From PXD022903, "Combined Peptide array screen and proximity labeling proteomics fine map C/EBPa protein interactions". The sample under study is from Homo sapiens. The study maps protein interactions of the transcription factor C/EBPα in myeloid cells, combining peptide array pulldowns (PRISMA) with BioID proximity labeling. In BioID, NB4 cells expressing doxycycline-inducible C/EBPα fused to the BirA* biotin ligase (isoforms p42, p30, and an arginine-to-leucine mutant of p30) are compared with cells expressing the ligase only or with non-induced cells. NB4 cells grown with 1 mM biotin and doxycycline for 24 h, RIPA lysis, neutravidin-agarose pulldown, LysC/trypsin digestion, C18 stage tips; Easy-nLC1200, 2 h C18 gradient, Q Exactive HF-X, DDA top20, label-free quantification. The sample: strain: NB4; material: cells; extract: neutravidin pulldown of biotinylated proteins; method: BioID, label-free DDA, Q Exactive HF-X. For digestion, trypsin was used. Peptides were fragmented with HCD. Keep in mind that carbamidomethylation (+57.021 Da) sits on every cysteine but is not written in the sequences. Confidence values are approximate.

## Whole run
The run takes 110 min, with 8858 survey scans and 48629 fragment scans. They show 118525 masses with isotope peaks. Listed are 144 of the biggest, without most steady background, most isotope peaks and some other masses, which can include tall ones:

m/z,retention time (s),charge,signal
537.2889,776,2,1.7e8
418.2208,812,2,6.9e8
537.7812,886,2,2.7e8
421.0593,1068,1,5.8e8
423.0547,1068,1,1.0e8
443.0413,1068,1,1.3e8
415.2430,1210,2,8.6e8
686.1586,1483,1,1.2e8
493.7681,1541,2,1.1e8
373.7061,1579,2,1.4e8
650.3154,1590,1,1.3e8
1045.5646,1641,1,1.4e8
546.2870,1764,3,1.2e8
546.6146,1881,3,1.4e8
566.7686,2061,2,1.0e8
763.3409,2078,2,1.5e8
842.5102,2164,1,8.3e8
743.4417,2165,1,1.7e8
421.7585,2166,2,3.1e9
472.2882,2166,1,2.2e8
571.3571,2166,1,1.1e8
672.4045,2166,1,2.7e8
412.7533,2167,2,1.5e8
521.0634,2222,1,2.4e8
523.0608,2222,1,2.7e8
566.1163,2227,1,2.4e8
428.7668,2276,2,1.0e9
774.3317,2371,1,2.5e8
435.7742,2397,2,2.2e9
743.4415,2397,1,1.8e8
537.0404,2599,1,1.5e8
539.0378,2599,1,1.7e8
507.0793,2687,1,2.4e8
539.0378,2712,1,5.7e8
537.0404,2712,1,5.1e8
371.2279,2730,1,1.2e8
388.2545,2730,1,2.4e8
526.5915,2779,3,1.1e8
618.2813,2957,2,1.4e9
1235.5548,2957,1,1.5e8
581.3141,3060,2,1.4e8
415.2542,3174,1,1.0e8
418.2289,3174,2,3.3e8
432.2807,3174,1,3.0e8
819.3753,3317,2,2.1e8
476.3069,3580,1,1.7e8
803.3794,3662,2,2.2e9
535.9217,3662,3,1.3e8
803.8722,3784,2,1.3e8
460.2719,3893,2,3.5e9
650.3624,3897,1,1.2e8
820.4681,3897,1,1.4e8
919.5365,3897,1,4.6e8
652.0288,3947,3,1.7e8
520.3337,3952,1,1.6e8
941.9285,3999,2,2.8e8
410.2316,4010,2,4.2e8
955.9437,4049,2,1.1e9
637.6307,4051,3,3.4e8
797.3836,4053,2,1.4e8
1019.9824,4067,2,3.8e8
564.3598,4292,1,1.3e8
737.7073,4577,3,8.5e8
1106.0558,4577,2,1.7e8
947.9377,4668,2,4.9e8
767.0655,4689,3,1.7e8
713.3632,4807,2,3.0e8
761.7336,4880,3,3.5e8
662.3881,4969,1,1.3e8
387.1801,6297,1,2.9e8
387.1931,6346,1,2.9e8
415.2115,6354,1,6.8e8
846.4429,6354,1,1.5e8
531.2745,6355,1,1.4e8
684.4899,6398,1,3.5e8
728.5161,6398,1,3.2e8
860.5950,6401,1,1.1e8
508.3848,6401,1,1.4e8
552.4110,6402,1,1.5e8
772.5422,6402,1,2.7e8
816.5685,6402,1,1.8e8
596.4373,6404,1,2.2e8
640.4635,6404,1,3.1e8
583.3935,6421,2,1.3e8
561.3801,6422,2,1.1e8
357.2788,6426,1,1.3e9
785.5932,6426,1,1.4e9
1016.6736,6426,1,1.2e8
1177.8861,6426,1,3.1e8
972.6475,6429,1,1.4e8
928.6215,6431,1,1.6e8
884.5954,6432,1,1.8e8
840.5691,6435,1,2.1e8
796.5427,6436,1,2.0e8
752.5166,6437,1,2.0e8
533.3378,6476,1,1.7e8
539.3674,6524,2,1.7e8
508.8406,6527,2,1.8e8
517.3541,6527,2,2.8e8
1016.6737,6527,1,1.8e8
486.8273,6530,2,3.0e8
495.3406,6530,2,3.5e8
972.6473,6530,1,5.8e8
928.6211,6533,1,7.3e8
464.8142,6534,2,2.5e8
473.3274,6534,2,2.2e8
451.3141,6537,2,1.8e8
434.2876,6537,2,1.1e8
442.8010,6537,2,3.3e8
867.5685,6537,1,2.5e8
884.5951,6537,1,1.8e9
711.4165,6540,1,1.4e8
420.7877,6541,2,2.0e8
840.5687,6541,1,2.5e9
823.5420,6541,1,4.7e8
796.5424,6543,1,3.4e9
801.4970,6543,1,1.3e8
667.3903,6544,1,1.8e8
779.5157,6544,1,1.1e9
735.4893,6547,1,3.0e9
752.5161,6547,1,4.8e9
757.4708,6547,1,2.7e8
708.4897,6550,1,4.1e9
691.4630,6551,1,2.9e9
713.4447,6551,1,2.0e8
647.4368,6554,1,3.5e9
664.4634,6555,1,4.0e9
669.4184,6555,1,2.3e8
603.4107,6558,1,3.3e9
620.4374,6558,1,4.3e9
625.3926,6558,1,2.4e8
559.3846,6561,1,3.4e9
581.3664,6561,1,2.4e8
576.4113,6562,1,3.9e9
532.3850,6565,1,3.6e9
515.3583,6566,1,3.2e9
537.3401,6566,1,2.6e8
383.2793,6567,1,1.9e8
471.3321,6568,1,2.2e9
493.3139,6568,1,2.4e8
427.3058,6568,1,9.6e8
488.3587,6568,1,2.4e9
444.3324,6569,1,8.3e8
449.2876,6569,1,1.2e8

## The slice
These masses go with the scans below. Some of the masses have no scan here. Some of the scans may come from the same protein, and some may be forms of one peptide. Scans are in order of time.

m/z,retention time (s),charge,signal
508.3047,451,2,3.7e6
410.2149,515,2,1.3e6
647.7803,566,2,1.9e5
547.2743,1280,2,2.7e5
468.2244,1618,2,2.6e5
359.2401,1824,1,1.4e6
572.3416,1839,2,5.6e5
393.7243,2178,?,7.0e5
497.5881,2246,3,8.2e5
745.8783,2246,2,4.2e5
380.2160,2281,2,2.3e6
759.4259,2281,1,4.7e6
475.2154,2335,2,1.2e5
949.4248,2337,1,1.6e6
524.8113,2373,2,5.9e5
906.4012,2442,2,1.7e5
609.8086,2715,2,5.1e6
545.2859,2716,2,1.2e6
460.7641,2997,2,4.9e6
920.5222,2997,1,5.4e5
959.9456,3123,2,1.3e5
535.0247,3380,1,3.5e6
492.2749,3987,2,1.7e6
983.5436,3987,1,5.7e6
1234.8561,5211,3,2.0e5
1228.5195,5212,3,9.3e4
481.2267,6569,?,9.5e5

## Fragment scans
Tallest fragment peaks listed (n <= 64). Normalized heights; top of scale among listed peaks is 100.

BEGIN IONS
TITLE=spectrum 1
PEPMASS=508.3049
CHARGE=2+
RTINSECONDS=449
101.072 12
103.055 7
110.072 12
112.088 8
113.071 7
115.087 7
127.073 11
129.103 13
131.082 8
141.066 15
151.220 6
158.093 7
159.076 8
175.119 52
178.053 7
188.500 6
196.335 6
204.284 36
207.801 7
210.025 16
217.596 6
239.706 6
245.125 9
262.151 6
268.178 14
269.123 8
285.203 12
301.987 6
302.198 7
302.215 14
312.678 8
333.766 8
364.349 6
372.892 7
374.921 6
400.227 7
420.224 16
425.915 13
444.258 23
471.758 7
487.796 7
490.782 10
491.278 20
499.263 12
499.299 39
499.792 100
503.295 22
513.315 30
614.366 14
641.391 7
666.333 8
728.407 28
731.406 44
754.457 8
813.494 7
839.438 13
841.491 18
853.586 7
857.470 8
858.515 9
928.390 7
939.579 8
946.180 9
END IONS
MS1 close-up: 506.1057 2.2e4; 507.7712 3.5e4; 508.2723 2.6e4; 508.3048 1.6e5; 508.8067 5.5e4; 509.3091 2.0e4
First choice: KRVEQLSR
Confidence in the match: 99%
Lower-ranked matches: none
Fragment annotation:
| m/z | ion |
|---|---|
| 175.119 | y1+ |
| 262.151 | y2+ |
| 503.295 | y4+ |
| 731.406 | y6+ |
| 444.258 | y7++ |
| 285.203 | b2+ |
| 513.315 | b4+ |
| 754.457 | b6+ |
| 841.491 | b7+ |
| 158.093 | y1-NH3+ |
| 245.125 | y2-NH3+ |
| 268.178 | b2-NH3+ |
| 312.678 | b5-NH3++ |
| 813.494 | a7+ |
| 499.299 | prec-H2O++ |
| 499.792 | prec-NH3++ |
| 101.072 | Q immonium |
| 112.088 | R-NH3 immonium |

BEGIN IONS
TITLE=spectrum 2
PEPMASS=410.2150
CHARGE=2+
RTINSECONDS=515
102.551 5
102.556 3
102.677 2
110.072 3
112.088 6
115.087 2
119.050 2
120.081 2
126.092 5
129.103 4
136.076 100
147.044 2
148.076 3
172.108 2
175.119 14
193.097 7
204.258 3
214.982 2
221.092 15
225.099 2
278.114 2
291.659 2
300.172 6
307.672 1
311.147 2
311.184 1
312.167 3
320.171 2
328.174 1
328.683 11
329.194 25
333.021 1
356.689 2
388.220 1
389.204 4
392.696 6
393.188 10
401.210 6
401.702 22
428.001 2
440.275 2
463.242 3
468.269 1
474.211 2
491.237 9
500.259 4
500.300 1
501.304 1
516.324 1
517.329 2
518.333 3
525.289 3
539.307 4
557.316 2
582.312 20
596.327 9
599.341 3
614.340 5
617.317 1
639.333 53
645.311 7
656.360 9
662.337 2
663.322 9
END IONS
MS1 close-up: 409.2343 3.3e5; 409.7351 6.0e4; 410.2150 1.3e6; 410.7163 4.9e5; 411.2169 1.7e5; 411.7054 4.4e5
First choice: YGGGRPGR
Confidence in the match: 95%
Lower-ranked matches: none
Fragment annotation:
| m/z | ion |
|---|---|
| 175.119 | y1+ |
| 329.194 | y3+ |
| 599.341 | y6+ |
| 300.172 | y6++ |
| 656.360 | y7+ |
| 328.683 | y7++ |
| 221.092 | b2+ |
| 278.114 | b3+ |
| 491.237 | b5+ |
| 645.311 | b7+ |
| 311.184 | y3-H2O+ |
| 312.167 | y3-NH3+ |
| 468.269 | y4-NH3+ |
| 525.289 | y5-NH3+ |
| 582.312 | y6-NH3+ |
| 291.659 | y6-NH3++ |
| 639.333 | y7-NH3+ |
| 320.171 | y7-NH3++ |
| 474.211 | b5-NH3+ |
| 193.097 | a2+ |
| 463.242 | a5+ |
| 617.317 | a7+ |
| 401.210 | prec-H2O++ |
| 401.702 | prec-NH3++ |
| 328.174 | internal GGGR |
| 112.088 | R-NH3 immonium |
| 136.076 | Y immonium |

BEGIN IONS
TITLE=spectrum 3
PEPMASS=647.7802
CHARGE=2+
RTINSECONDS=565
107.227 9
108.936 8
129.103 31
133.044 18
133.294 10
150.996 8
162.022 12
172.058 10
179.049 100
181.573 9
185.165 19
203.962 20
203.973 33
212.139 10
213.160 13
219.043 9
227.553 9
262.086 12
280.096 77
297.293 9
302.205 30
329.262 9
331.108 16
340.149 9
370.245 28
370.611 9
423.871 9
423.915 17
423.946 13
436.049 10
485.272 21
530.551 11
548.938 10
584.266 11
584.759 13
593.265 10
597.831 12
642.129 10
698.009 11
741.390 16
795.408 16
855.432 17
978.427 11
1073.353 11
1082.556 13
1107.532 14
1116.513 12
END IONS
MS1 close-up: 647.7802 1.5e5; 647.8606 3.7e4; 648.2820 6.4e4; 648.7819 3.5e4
First choice: KQIDQQNCTC
Confidence in the match: 99%
Lower-ranked matches: none
Fragment annotation:
| m/z | ion |
|---|---|
| 179.049 | y1+ |
| 280.096 | y2+ |
| 370.245 | b3+ |
| 485.272 | b4+ |
| 741.390 | b6+ |
| 855.432 | b7+ |
| 1116.513 | b9+ |
| 262.086 | y2-H2O+ |
| 133.044 | C(cam) immonium |

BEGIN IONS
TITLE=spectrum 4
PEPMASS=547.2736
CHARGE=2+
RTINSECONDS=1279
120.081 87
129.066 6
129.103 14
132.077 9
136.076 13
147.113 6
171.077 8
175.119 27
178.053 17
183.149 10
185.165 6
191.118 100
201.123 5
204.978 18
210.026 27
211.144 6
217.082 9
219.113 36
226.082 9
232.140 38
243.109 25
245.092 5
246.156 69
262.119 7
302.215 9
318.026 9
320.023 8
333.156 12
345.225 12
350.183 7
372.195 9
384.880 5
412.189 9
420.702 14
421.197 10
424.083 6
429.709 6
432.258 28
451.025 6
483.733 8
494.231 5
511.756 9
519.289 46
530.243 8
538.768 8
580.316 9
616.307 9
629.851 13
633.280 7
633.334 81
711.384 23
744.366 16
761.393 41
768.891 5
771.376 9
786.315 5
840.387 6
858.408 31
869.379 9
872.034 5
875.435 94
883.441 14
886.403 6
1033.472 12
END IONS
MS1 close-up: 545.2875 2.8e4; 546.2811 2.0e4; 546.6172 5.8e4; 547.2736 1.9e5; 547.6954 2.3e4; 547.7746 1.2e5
First choice: AFNQNSSLGR
Confidence in the match: 99%
Lower-ranked matches: none
Fragment annotation:
| m/z | ion |
|---|---|
| 175.119 | y1+ |
| 232.140 | y2+ |
| 345.225 | y3+ |
| 432.258 | y4+ |
| 519.289 | y5+ |
| 633.334 | y6+ |
| 761.393 | y7+ |
| 875.435 | y8+ |
| 511.756 | y9++ |
| 219.113 | b2+ |
| 333.156 | b3+ |
| 616.307 | y6-NH3+ |
| 744.366 | y7-NH3+ |
| 372.195 | y7-H2O++ |
| 858.408 | y8-NH3+ |
| 429.709 | y8-NH3++ |
| 191.118 | a2+ |
| 201.123 | internal SL |
| 243.109 | internal NQ |
| 262.119 | internal FN |
| 120.081 | F immonium |

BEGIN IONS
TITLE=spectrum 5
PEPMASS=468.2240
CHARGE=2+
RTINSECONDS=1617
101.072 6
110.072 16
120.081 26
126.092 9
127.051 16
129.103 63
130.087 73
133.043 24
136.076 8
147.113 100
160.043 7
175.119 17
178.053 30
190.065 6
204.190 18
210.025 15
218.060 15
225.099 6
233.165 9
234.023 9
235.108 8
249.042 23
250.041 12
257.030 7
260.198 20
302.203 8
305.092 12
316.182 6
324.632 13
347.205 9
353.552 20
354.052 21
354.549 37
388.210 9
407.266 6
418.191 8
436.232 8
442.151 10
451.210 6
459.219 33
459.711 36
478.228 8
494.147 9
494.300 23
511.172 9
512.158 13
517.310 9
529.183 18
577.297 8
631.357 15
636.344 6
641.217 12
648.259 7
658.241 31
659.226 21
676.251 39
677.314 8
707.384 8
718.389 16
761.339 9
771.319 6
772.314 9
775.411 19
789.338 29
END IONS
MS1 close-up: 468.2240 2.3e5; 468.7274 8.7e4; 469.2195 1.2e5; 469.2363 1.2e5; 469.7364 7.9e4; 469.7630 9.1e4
First choice: M(ox)FM(ox)SFLK
Confidence in the match: 95%
Lower-ranked matches: none
Fragment annotation:
| m/z | ion |
|---|---|
| 147.113 | y1+ |
| 260.198 | y2+ |
| 407.266 | y3+ |
| 494.300 | y4+ |
| 442.151 | b3+ |
| 529.183 | b4+ |
| 676.251 | b5+ |
| 789.338 | b6+ |
| 129.103 | y1-H2O+ |
| 130.087 | y1-NH3+ |
| 511.172 | b4-H2O+ |
| 658.241 | b5-H2O+ |
| 771.319 | b6-H2O+ |
| 648.259 | a5+ |
| 761.339 | a6+ |
| 459.219 | prec-H2O++ |
| 459.711 | prec-NH3++ |
| 235.108 | internal SF |
| 120.081 | F immonium |

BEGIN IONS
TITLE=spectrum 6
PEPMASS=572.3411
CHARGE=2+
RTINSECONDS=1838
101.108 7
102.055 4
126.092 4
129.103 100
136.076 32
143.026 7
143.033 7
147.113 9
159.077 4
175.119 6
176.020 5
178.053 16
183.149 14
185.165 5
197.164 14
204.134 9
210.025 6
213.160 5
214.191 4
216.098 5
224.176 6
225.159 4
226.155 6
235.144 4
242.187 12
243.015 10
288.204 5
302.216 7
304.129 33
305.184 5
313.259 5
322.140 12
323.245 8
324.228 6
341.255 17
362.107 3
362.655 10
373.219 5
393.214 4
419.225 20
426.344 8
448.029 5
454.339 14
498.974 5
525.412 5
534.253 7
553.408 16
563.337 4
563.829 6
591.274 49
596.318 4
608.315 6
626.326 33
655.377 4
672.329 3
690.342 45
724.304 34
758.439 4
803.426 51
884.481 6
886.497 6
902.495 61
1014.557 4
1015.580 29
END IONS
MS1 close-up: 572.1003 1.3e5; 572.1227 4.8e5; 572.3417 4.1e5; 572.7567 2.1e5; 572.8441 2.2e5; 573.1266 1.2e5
First choice: KIVEEERLK
Confidence in the match: 98%
Lower-ranked matches: none
Fragment annotation:
| m/z | ion |
|---|---|
| 147.113 | y1+ |
| 803.426 | y6+ |
| 902.495 | y7+ |
| 1015.580 | y8+ |
| 242.187 | b2+ |
| 341.255 | b3+ |
| 884.481 | b7+ |
| 129.103 | y1-H2O+ |
| 393.214 | y6-H2O++ |
| 224.176 | b2-H2O+ |
| 225.159 | b2-NH3+ |
| 323.245 | b3-H2O+ |
| 324.228 | b3-NH3+ |
| 101.108 | a1+ |
| 214.191 | a2+ |
| 313.259 | a3+ |
| 563.337 | prec-H2O++ |
| 563.829 | prec-NH3++ |
| 102.055 | E immonium |

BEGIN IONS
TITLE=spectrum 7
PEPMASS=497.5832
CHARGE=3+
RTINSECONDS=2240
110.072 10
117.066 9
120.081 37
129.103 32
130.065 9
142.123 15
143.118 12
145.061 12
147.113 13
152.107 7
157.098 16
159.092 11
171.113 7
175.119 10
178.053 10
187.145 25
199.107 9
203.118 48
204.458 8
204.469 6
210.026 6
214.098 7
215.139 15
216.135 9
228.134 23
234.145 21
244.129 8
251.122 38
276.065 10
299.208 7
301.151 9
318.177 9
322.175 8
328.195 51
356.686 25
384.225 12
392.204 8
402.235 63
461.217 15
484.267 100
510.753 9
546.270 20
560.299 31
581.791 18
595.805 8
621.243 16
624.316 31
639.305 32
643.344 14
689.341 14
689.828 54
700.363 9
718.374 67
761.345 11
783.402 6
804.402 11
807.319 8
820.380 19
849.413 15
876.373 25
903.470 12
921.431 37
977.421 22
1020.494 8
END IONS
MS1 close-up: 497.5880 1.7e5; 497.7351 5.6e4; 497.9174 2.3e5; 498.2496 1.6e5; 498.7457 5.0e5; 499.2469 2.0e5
First choice: SGVGVAVTMEPCRK
Confidence in the match: 90%
Lower-ranked matches: none
Fragment annotation:
| m/z | ion |
|---|---|
| 147.113 | y1+ |
| 560.299 | y4+ |
| 689.341 | y5+ |
| 820.380 | y6+ |
| 921.431 | y7+ |
| 461.217 | y7++ |
| 1020.494 | y8+ |
| 510.753 | y8++ |
| 546.270 | y9++ |
| 595.805 | y10++ |
| 624.316 | y11++ |
| 145.061 | b2+ |
| 244.129 | b3+ |
| 301.151 | b4+ |
| 129.103 | y1-H2O+ |
| 117.066 | a2+ |
| 216.135 | a3+ |
| 228.134 | internal GVA |

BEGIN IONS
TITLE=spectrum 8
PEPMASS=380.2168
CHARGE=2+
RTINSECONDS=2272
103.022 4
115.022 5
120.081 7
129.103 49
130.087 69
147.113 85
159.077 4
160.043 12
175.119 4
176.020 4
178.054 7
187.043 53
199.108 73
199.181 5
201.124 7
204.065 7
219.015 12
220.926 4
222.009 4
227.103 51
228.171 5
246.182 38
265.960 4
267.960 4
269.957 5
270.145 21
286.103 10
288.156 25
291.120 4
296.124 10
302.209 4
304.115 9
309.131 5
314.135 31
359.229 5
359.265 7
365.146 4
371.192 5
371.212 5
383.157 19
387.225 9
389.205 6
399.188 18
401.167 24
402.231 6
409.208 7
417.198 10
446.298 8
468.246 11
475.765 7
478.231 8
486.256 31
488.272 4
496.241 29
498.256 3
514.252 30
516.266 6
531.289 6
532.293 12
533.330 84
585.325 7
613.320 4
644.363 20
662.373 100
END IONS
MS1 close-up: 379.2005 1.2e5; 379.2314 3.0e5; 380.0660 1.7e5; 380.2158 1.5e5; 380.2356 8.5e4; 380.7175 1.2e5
First choice: PESSLVK
Confidence in the match: 99%
Lower-ranked matches: none
Fragment annotation:
| m/z | ion |
|---|---|
| 147.113 | y1+ |
| 246.182 | y2+ |
| 359.265 | y3+ |
| 446.298 | y4+ |
| 533.330 | y5+ |
| 662.373 | y6+ |
| 227.103 | b2+ |
| 314.135 | b3+ |
| 401.167 | b4+ |
| 514.252 | b5+ |
| 613.320 | b6+ |
| 129.103 | y1-H2O+ |
| 130.087 | y1-NH3+ |
| 228.171 | y2-H2O+ |
| 644.363 | y6-H2O+ |
| 296.124 | b3-H2O+ |
| 383.157 | b4-H2O+ |
| 496.241 | b5-H2O+ |
| 199.108 | a2+ |
| 486.256 | a5+ |
| 585.325 | a6+ |
| 371.212 | prec-H2O++ |
| 201.124 | internal SL |
| 270.145 | internal SSL-H2O |
| 286.103 | internal ESS-H2O |
| 288.156 | internal SSL |
| 304.115 | internal ESS |
| 387.225 | internal SSLV |
| 417.198 | internal ESSL |

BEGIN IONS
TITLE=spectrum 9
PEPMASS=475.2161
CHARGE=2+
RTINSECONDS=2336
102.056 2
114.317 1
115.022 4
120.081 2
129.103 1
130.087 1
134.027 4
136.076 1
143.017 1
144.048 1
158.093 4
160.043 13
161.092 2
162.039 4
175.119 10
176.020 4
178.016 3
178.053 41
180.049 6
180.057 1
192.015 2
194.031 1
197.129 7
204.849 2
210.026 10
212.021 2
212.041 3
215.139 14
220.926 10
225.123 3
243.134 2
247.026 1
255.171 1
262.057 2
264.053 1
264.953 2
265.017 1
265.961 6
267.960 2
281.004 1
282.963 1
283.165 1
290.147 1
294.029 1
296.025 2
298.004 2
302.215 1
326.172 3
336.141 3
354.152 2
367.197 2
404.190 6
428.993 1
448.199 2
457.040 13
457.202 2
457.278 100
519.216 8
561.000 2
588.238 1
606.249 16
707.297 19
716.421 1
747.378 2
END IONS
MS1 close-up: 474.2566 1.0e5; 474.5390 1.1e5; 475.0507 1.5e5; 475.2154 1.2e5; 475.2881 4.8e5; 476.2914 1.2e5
First choice: ELTSDNDR
Confidence in the match: 99%
Lower-ranked matches: none
Fragment annotation:
| m/z | ion |
|---|---|
| 175.119 | y1+ |
| 290.147 | y2+ |
| 404.190 | y3+ |
| 519.216 | y4+ |
| 606.249 | y5+ |
| 707.297 | y6+ |
| 354.152 | y6++ |
| 243.134 | b2+ |
| 158.093 | y1-NH3+ |
| 588.238 | y5-H2O+ |
| 225.123 | b2-H2O+ |
| 326.172 | b3-H2O+ |
| 102.056 | a1+ |
| 215.139 | a2+ |

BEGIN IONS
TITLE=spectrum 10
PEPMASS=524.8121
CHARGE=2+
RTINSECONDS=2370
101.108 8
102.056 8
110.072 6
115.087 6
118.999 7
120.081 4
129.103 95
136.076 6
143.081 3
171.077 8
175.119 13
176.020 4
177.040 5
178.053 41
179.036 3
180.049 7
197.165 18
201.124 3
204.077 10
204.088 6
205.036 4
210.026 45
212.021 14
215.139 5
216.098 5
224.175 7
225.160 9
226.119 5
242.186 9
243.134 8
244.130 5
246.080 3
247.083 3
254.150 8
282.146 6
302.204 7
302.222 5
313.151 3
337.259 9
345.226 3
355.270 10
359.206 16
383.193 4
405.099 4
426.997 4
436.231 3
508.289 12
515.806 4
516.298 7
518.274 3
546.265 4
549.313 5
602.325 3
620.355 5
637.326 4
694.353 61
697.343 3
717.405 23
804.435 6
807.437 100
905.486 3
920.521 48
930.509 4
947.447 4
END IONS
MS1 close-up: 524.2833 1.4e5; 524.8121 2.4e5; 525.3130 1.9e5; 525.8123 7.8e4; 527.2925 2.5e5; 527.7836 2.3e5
First choice: KLIGEYGLR
Confidence in the match: 99%
Lower-ranked matches: none
Fragment annotation:
| m/z | ion |
|---|---|
| 175.119 | y1+ |
| 345.226 | y3+ |
| 508.289 | y4+ |
| 637.326 | y5+ |
| 694.353 | y6+ |
| 807.437 | y7+ |
| 920.521 | y8+ |
| 242.186 | b2+ |
| 355.270 | b3+ |
| 224.175 | b2-H2O+ |
| 225.160 | b2-NH3+ |
| 337.259 | b3-H2O+ |
| 101.108 | a1+ |
| 515.806 | prec-H2O++ |
| 516.298 | prec-NH3++ |
| 102.056 | E immonium |
| 136.076 | Y immonium |

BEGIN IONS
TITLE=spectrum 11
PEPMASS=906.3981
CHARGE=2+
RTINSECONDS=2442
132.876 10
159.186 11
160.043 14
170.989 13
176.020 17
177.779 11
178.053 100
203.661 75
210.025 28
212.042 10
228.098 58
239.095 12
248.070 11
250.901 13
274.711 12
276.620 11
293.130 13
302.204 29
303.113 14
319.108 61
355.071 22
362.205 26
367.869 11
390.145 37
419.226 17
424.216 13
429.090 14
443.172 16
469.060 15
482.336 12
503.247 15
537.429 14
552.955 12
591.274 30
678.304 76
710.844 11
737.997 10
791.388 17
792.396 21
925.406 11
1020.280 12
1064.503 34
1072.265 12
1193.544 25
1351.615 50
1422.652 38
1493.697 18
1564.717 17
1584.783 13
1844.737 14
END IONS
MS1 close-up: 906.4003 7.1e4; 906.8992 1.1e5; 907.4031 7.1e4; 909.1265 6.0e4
First choice: unknown

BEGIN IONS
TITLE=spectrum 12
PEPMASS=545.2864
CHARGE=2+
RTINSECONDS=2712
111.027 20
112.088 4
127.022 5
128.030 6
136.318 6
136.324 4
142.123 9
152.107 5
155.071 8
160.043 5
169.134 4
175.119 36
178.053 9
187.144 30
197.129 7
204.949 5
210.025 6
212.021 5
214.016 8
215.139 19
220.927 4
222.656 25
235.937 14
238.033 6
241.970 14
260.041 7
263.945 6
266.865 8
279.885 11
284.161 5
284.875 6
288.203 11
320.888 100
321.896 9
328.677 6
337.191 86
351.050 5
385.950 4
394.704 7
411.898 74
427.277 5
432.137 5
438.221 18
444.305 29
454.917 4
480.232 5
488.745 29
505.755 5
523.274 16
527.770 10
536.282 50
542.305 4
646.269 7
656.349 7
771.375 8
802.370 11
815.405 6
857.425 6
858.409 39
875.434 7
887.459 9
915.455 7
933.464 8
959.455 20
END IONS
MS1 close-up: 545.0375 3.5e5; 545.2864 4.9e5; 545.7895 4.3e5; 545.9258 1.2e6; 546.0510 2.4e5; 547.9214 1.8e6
First choice: LTSDNDRLR
Confidence in the match: 99%
Lower-ranked matches: none
Fragment annotation:
| m/z | ion |
|---|---|
| 175.119 | y1+ |
| 288.203 | y2+ |
| 444.305 | y3+ |
| 337.191 | y5++ |
| 394.704 | y6++ |
| 875.434 | y7+ |
| 438.221 | y7++ |
| 488.745 | y8++ |
| 215.139 | b2+ |
| 646.269 | b6+ |
| 802.370 | b7+ |
| 915.455 | b8+ |
| 427.277 | y3-NH3+ |
| 542.305 | y4-NH3+ |
| 656.349 | y5-NH3+ |
| 328.677 | y5-NH3++ |
| 771.375 | y6-NH3+ |
| 857.425 | y7-H2O+ |
| 858.409 | y7-NH3+ |
| 959.455 | y8-NH3+ |
| 480.232 | y8-NH3++ |
| 197.129 | b2-H2O+ |
| 284.161 | b3-H2O+ |
| 187.144 | a2+ |
| 887.459 | a8+ |
| 536.282 | prec-H2O++ |
| 432.137 | internal SDND |
| 112.088 | R-NH3 immonium |

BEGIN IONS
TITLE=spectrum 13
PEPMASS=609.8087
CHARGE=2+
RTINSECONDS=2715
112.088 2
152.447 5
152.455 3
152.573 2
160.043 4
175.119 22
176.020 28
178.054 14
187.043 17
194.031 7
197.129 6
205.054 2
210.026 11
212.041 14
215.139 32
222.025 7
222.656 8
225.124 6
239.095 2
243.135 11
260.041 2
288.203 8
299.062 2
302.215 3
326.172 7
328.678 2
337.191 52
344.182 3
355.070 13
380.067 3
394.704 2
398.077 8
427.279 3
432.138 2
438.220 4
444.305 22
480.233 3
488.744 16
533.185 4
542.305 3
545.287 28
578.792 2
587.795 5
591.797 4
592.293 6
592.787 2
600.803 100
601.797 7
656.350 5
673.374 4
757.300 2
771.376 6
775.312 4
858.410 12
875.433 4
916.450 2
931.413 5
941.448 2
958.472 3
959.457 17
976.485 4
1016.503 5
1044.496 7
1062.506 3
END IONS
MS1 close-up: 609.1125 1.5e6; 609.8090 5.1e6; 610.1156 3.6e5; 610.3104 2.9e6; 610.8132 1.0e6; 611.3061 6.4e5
Against scan 12, this peptide measures about 129.04 Da heavier. The two peak together, so the shorter may have broken off the longer in the ion source. The peaks in common include that scan's y1+, y2+, y3+, y5++, y6++, y7+, y7++ and y8++. Shifted by that mass: that scan's b2+ to 344.182 (b3+ here), b6+ to 775.312 (b7+ here), b7+ to 931.413 (b8+ here), b8+ to 1044.496 (b9+ here).
First choice: ELTSDNDRLR
Confidence in the match: 99%
Lower-ranked matches: none
Fragment annotation:
| m/z | ion |
|---|---|
| 175.119 | y1+ |
| 288.203 | y2+ |
| 444.305 | y3+ |
| 673.374 | y5+ |
| 337.191 | y5++ |
| 394.704 | y6++ |
| 875.433 | y7+ |
| 438.220 | y7++ |
| 976.485 | y8+ |
| 488.744 | y8++ |
| 545.287 | y9++ |
| 243.135 | b2+ |
| 344.182 | b3+ |
| 775.312 | b7+ |
| 931.413 | b8+ |
| 1044.496 | b9+ |
| 427.279 | y3-NH3+ |
| 542.305 | y4-NH3+ |
| 656.350 | y5-NH3+ |
| 328.678 | y5-NH3++ |
| 771.376 | y6-NH3+ |
| 858.410 | y7-NH3+ |
| 958.472 | y8-H2O+ |
| 959.457 | y8-NH3+ |
| 480.233 | y8-NH3++ |
| 225.124 | b2-H2O+ |
| 326.172 | b3-H2O+ |
| 757.300 | b7-H2O+ |
| 215.139 | a2+ |
| 1016.503 | a9+ |
| 600.803 | prec-H2O++ |
| 432.138 | internal SDND |
| 112.088 | R-NH3 immonium |

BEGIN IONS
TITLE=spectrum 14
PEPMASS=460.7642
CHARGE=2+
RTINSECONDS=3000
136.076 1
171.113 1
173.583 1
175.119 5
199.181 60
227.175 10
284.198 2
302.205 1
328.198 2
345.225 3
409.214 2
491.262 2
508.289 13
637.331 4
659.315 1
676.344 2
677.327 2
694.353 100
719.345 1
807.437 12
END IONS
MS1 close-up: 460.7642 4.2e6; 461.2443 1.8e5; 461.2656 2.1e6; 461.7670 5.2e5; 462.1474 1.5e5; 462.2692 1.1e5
Relative to scan 10, the neutral mass is about 128.10 Da lighter. The peaks in common include scan 10's y1+, y3+, y4+, y5+, y6+ and y7+. Moved by the same mass: that scan's b3+ to 227.175 (b2+ here).
First choice: LIGEYGLR
Confidence in the match: 99%
Lower-ranked matches: none
Fragment annotation:
| m/z | ion |
|---|---|
| 175.119 | y1+ |
| 345.225 | y3+ |
| 508.289 | y4+ |
| 637.331 | y5+ |
| 694.353 | y6+ |
| 807.437 | y7+ |
| 227.175 | b2+ |
| 284.198 | b3+ |
| 328.198 | y3-NH3+ |
| 491.262 | y4-NH3+ |
| 676.344 | y6-H2O+ |
| 677.327 | y6-NH3+ |
| 199.181 | a2+ |
| 171.113 | internal IG |
| 136.076 | Y immonium |

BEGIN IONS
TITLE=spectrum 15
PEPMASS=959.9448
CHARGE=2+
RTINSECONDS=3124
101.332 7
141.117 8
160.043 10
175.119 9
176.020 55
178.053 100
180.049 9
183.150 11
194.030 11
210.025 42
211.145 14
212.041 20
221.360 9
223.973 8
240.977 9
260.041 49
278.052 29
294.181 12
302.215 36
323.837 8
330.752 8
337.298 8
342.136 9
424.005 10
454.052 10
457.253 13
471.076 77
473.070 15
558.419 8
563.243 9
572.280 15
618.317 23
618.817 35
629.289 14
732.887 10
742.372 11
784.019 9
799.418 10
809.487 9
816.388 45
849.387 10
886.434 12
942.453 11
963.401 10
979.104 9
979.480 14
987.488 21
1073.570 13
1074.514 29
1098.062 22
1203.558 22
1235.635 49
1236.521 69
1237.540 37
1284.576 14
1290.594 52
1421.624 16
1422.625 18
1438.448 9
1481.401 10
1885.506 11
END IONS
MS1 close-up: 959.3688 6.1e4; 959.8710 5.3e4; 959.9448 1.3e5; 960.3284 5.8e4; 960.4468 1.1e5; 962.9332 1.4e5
First choice: TGEPLMSESTSNIDQGPR
Confidence in the match: 99%
Lower-ranked matches: none
Fragment annotation:
| m/z | ion |
|---|---|
| 175.119 | y1+ |
| 457.253 | y4+ |
| 572.280 | y5+ |
| 799.418 | y7+ |
| 886.434 | y8+ |
| 987.488 | y9+ |
| 1074.514 | y10+ |
| 1203.558 | y11+ |
| 1290.594 | y12+ |
| 1421.624 | y13+ |
| 816.388 | y15++ |
| 629.289 | b6+ |
| 1422.625 | y13+ 13C |

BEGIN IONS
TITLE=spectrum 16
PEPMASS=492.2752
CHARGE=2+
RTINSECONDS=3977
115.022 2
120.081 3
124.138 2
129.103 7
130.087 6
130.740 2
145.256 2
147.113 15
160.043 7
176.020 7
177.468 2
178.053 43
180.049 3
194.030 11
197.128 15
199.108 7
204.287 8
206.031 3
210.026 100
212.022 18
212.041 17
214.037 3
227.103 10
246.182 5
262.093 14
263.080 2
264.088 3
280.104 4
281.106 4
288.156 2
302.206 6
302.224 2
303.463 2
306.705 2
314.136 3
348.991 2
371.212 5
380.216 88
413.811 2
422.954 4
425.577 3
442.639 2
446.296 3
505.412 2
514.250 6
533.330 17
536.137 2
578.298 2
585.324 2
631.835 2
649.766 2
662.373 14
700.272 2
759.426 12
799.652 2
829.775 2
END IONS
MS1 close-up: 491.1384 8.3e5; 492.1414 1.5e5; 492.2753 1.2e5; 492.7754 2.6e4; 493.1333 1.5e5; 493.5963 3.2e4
Relative to scan 8, this peptide measures about 224.12 Da heavier. Shared peaks include that scan's y1+, y2+, y4+, y5+ and y6+.
First choice: (pyro)-QLPESSLVK
Confidence in the match: 99%
Lower-ranked matches: none
Fragment annotation:
| m/z | ion |
|---|---|
| 147.113 | y1+ |
| 246.182 | y2+ |
| 446.296 | y4+ |
| 533.330 | y5+ |
| 662.373 | y6+ |
| 759.426 | y7+ |
| 380.216 | y7++ |
| 129.103 | y1-H2O+ |
| 130.087 | y1-NH3+ |
| 371.212 | y7-H2O++ |
| 197.128 | a2+ |
| 288.156 | internal SSL |
| 314.136 | internal PES |
| 514.250 | internal PESSL |

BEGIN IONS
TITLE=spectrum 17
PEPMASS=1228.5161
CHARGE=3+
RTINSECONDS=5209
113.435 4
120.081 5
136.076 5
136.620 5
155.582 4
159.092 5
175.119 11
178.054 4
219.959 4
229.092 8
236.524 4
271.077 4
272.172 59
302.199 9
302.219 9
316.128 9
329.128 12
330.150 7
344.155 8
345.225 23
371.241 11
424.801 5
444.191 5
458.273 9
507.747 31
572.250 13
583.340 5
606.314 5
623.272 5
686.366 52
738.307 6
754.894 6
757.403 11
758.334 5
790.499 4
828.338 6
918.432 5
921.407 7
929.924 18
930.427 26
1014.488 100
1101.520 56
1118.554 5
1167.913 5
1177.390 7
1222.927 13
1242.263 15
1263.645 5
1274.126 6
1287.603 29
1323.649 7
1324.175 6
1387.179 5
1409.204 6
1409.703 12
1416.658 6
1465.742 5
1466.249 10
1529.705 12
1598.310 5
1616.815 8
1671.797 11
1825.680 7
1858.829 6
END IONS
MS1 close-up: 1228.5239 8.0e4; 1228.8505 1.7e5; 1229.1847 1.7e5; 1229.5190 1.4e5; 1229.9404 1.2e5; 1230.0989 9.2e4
First choice: NNSPDGNTDSSALDCYNPMTNQWSPCAPMSVPR
Confidence in the match: 90%
Lower-ranked matches: none
Fragment annotation:
| m/z | ion |
|---|---|
| 175.119 | y1+ |
| 272.172 | y2+ |
| 371.241 | y3+ |
| 458.273 | y4+ |
| 686.366 | y6+ |
| 757.403 | y7+ |
| 1014.488 | y9+ |
| 507.747 | y9++ |
| 1101.520 | y10+ |
| 1287.603 | y11+ |
| 1529.705 | y13+ |
| 1858.829 | y16+ |
| 929.924 | y16++ |
| 229.092 | b2+ |
| 316.128 | b3+ |
| 1825.680 | b17+ |
| 921.407 | y16-NH3++ |
| 329.128 | internal PCA |
| 330.150 | internal PMT |
| 344.155 | internal TNQ |
| 444.191 | internal NPMT |
| 572.250 | internal PMTNQ |
| 758.334 | internal PMTNQW |
| 136.076 | Y immonium |
| 159.092 | W immonium |
| 930.427 | y16++ 13C |

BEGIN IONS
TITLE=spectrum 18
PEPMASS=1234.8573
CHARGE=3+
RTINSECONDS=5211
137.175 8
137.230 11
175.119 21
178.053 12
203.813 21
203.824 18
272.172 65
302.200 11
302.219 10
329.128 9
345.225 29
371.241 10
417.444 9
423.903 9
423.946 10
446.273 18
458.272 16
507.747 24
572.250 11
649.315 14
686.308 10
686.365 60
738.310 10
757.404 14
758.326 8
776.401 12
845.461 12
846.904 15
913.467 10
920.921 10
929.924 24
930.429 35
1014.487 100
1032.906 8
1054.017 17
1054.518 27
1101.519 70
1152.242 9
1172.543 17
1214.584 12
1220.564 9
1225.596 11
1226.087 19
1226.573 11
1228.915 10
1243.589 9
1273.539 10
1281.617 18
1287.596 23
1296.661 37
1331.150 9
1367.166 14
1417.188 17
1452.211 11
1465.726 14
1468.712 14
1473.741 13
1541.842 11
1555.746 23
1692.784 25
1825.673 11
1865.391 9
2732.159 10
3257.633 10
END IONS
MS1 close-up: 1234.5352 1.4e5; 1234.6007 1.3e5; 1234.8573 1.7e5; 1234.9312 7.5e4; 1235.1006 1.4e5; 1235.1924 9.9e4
First choice: NNSPDGNTDSSALDCYNPM(ox)TNQWSPCAPMSVPR at M+3
Confidence in the match: 80%
Lower-ranked matches: anything else, probability 20%
Fragment annotation:
| m/z | ion |
|---|---|
| 175.119 | y1+ |
| 272.172 | y2+ |
| 371.241 | y3+ |
| 458.272 | y4+ |
| 686.365 | y6+ |
| 757.404 | y7+ |
| 1014.487 | y9+ |
| 507.747 | y9++ |
| 1101.519 | y10+ |
| 1287.596 | y11+ |
| 1273.539 | b13+ |
| 329.128 | internal PCA |

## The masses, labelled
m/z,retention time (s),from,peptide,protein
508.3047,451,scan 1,KRVEQLSR,CEBPA
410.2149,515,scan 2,YGGGRPGR,RPS9
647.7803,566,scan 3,KQIDQQNCTC,KEAP1
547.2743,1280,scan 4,AFNQNSSLGR,ZNF8
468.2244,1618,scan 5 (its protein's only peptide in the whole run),M(ox)FM(ox)SFLK,TRRAP (rests on one peptide)
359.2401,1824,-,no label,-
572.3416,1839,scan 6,KIVEEERLK,BAZ1A
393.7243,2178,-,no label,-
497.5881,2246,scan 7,SGVGVAVTMEPCRK,KEAP1
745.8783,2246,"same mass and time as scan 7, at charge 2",SGVGVAVTMEPCRK,KEAP1
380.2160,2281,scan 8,PESSLVK,CEBPA
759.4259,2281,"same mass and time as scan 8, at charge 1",PESSLVK,CEBPA
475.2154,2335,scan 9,ELTSDNDR,CEBPA
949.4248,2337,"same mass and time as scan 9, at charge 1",ELTSDNDR,CEBPA
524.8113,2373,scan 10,KLIGEYGLR,RPS9
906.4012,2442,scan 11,no label,-
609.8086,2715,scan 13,ELTSDNDRLR,CEBPA
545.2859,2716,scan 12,LTSDNDRLR,CEBPA
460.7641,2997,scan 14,LIGEYGLR,RPS9
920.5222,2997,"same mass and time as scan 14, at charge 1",LIGEYGLR,RPS9
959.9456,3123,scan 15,TGEPLMSESTSNIDQGPR,BAZ1A
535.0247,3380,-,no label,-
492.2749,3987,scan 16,(pyro)-QLPESSLVK,CEBPA
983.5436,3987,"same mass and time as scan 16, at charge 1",(pyro)-QLPESSLVK,CEBPA
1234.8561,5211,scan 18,NNSPDGNTDSSALDCYNPM(ox)TNQWSPCAPMSVPR at M+3 (uncertain),"KEAP1, if the peptide is right"
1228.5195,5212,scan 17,NNSPDGNTDSSALDCYNPMTNQWSPCAPMSVPR,KEAP1
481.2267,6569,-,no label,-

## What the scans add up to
- Scans 1, 8, 9, 12, 13 and 16: 6 peptides of CCAAT/enhancer-binding protein alpha (CEBPA, P49715). These scans cover residues 316-333 and 344-352 of its 358 residues.
- Scans 2, 10 and 14: 3 peptides of Small ribosomal subunit protein uS4 (RPS9, P46781). These scans cover residues 30-38 and 165-172 of its 194 residues.
- Scans 3, 7 and 17: 3 peptides of Kelch-like ECH-associated protein 1 (KEAP1, Q14145). These scans cover residues 381-413 and 602-624 of its 624 residues. Scan 18 may belong here too.
- Scans 6 and 15: 2 peptides of Bromodomain adjacent to zinc finger domain protein 1A (BAZ1A, Q9NRL2). These scans cover residues 354-362 and 859-876 of its 1556 residues.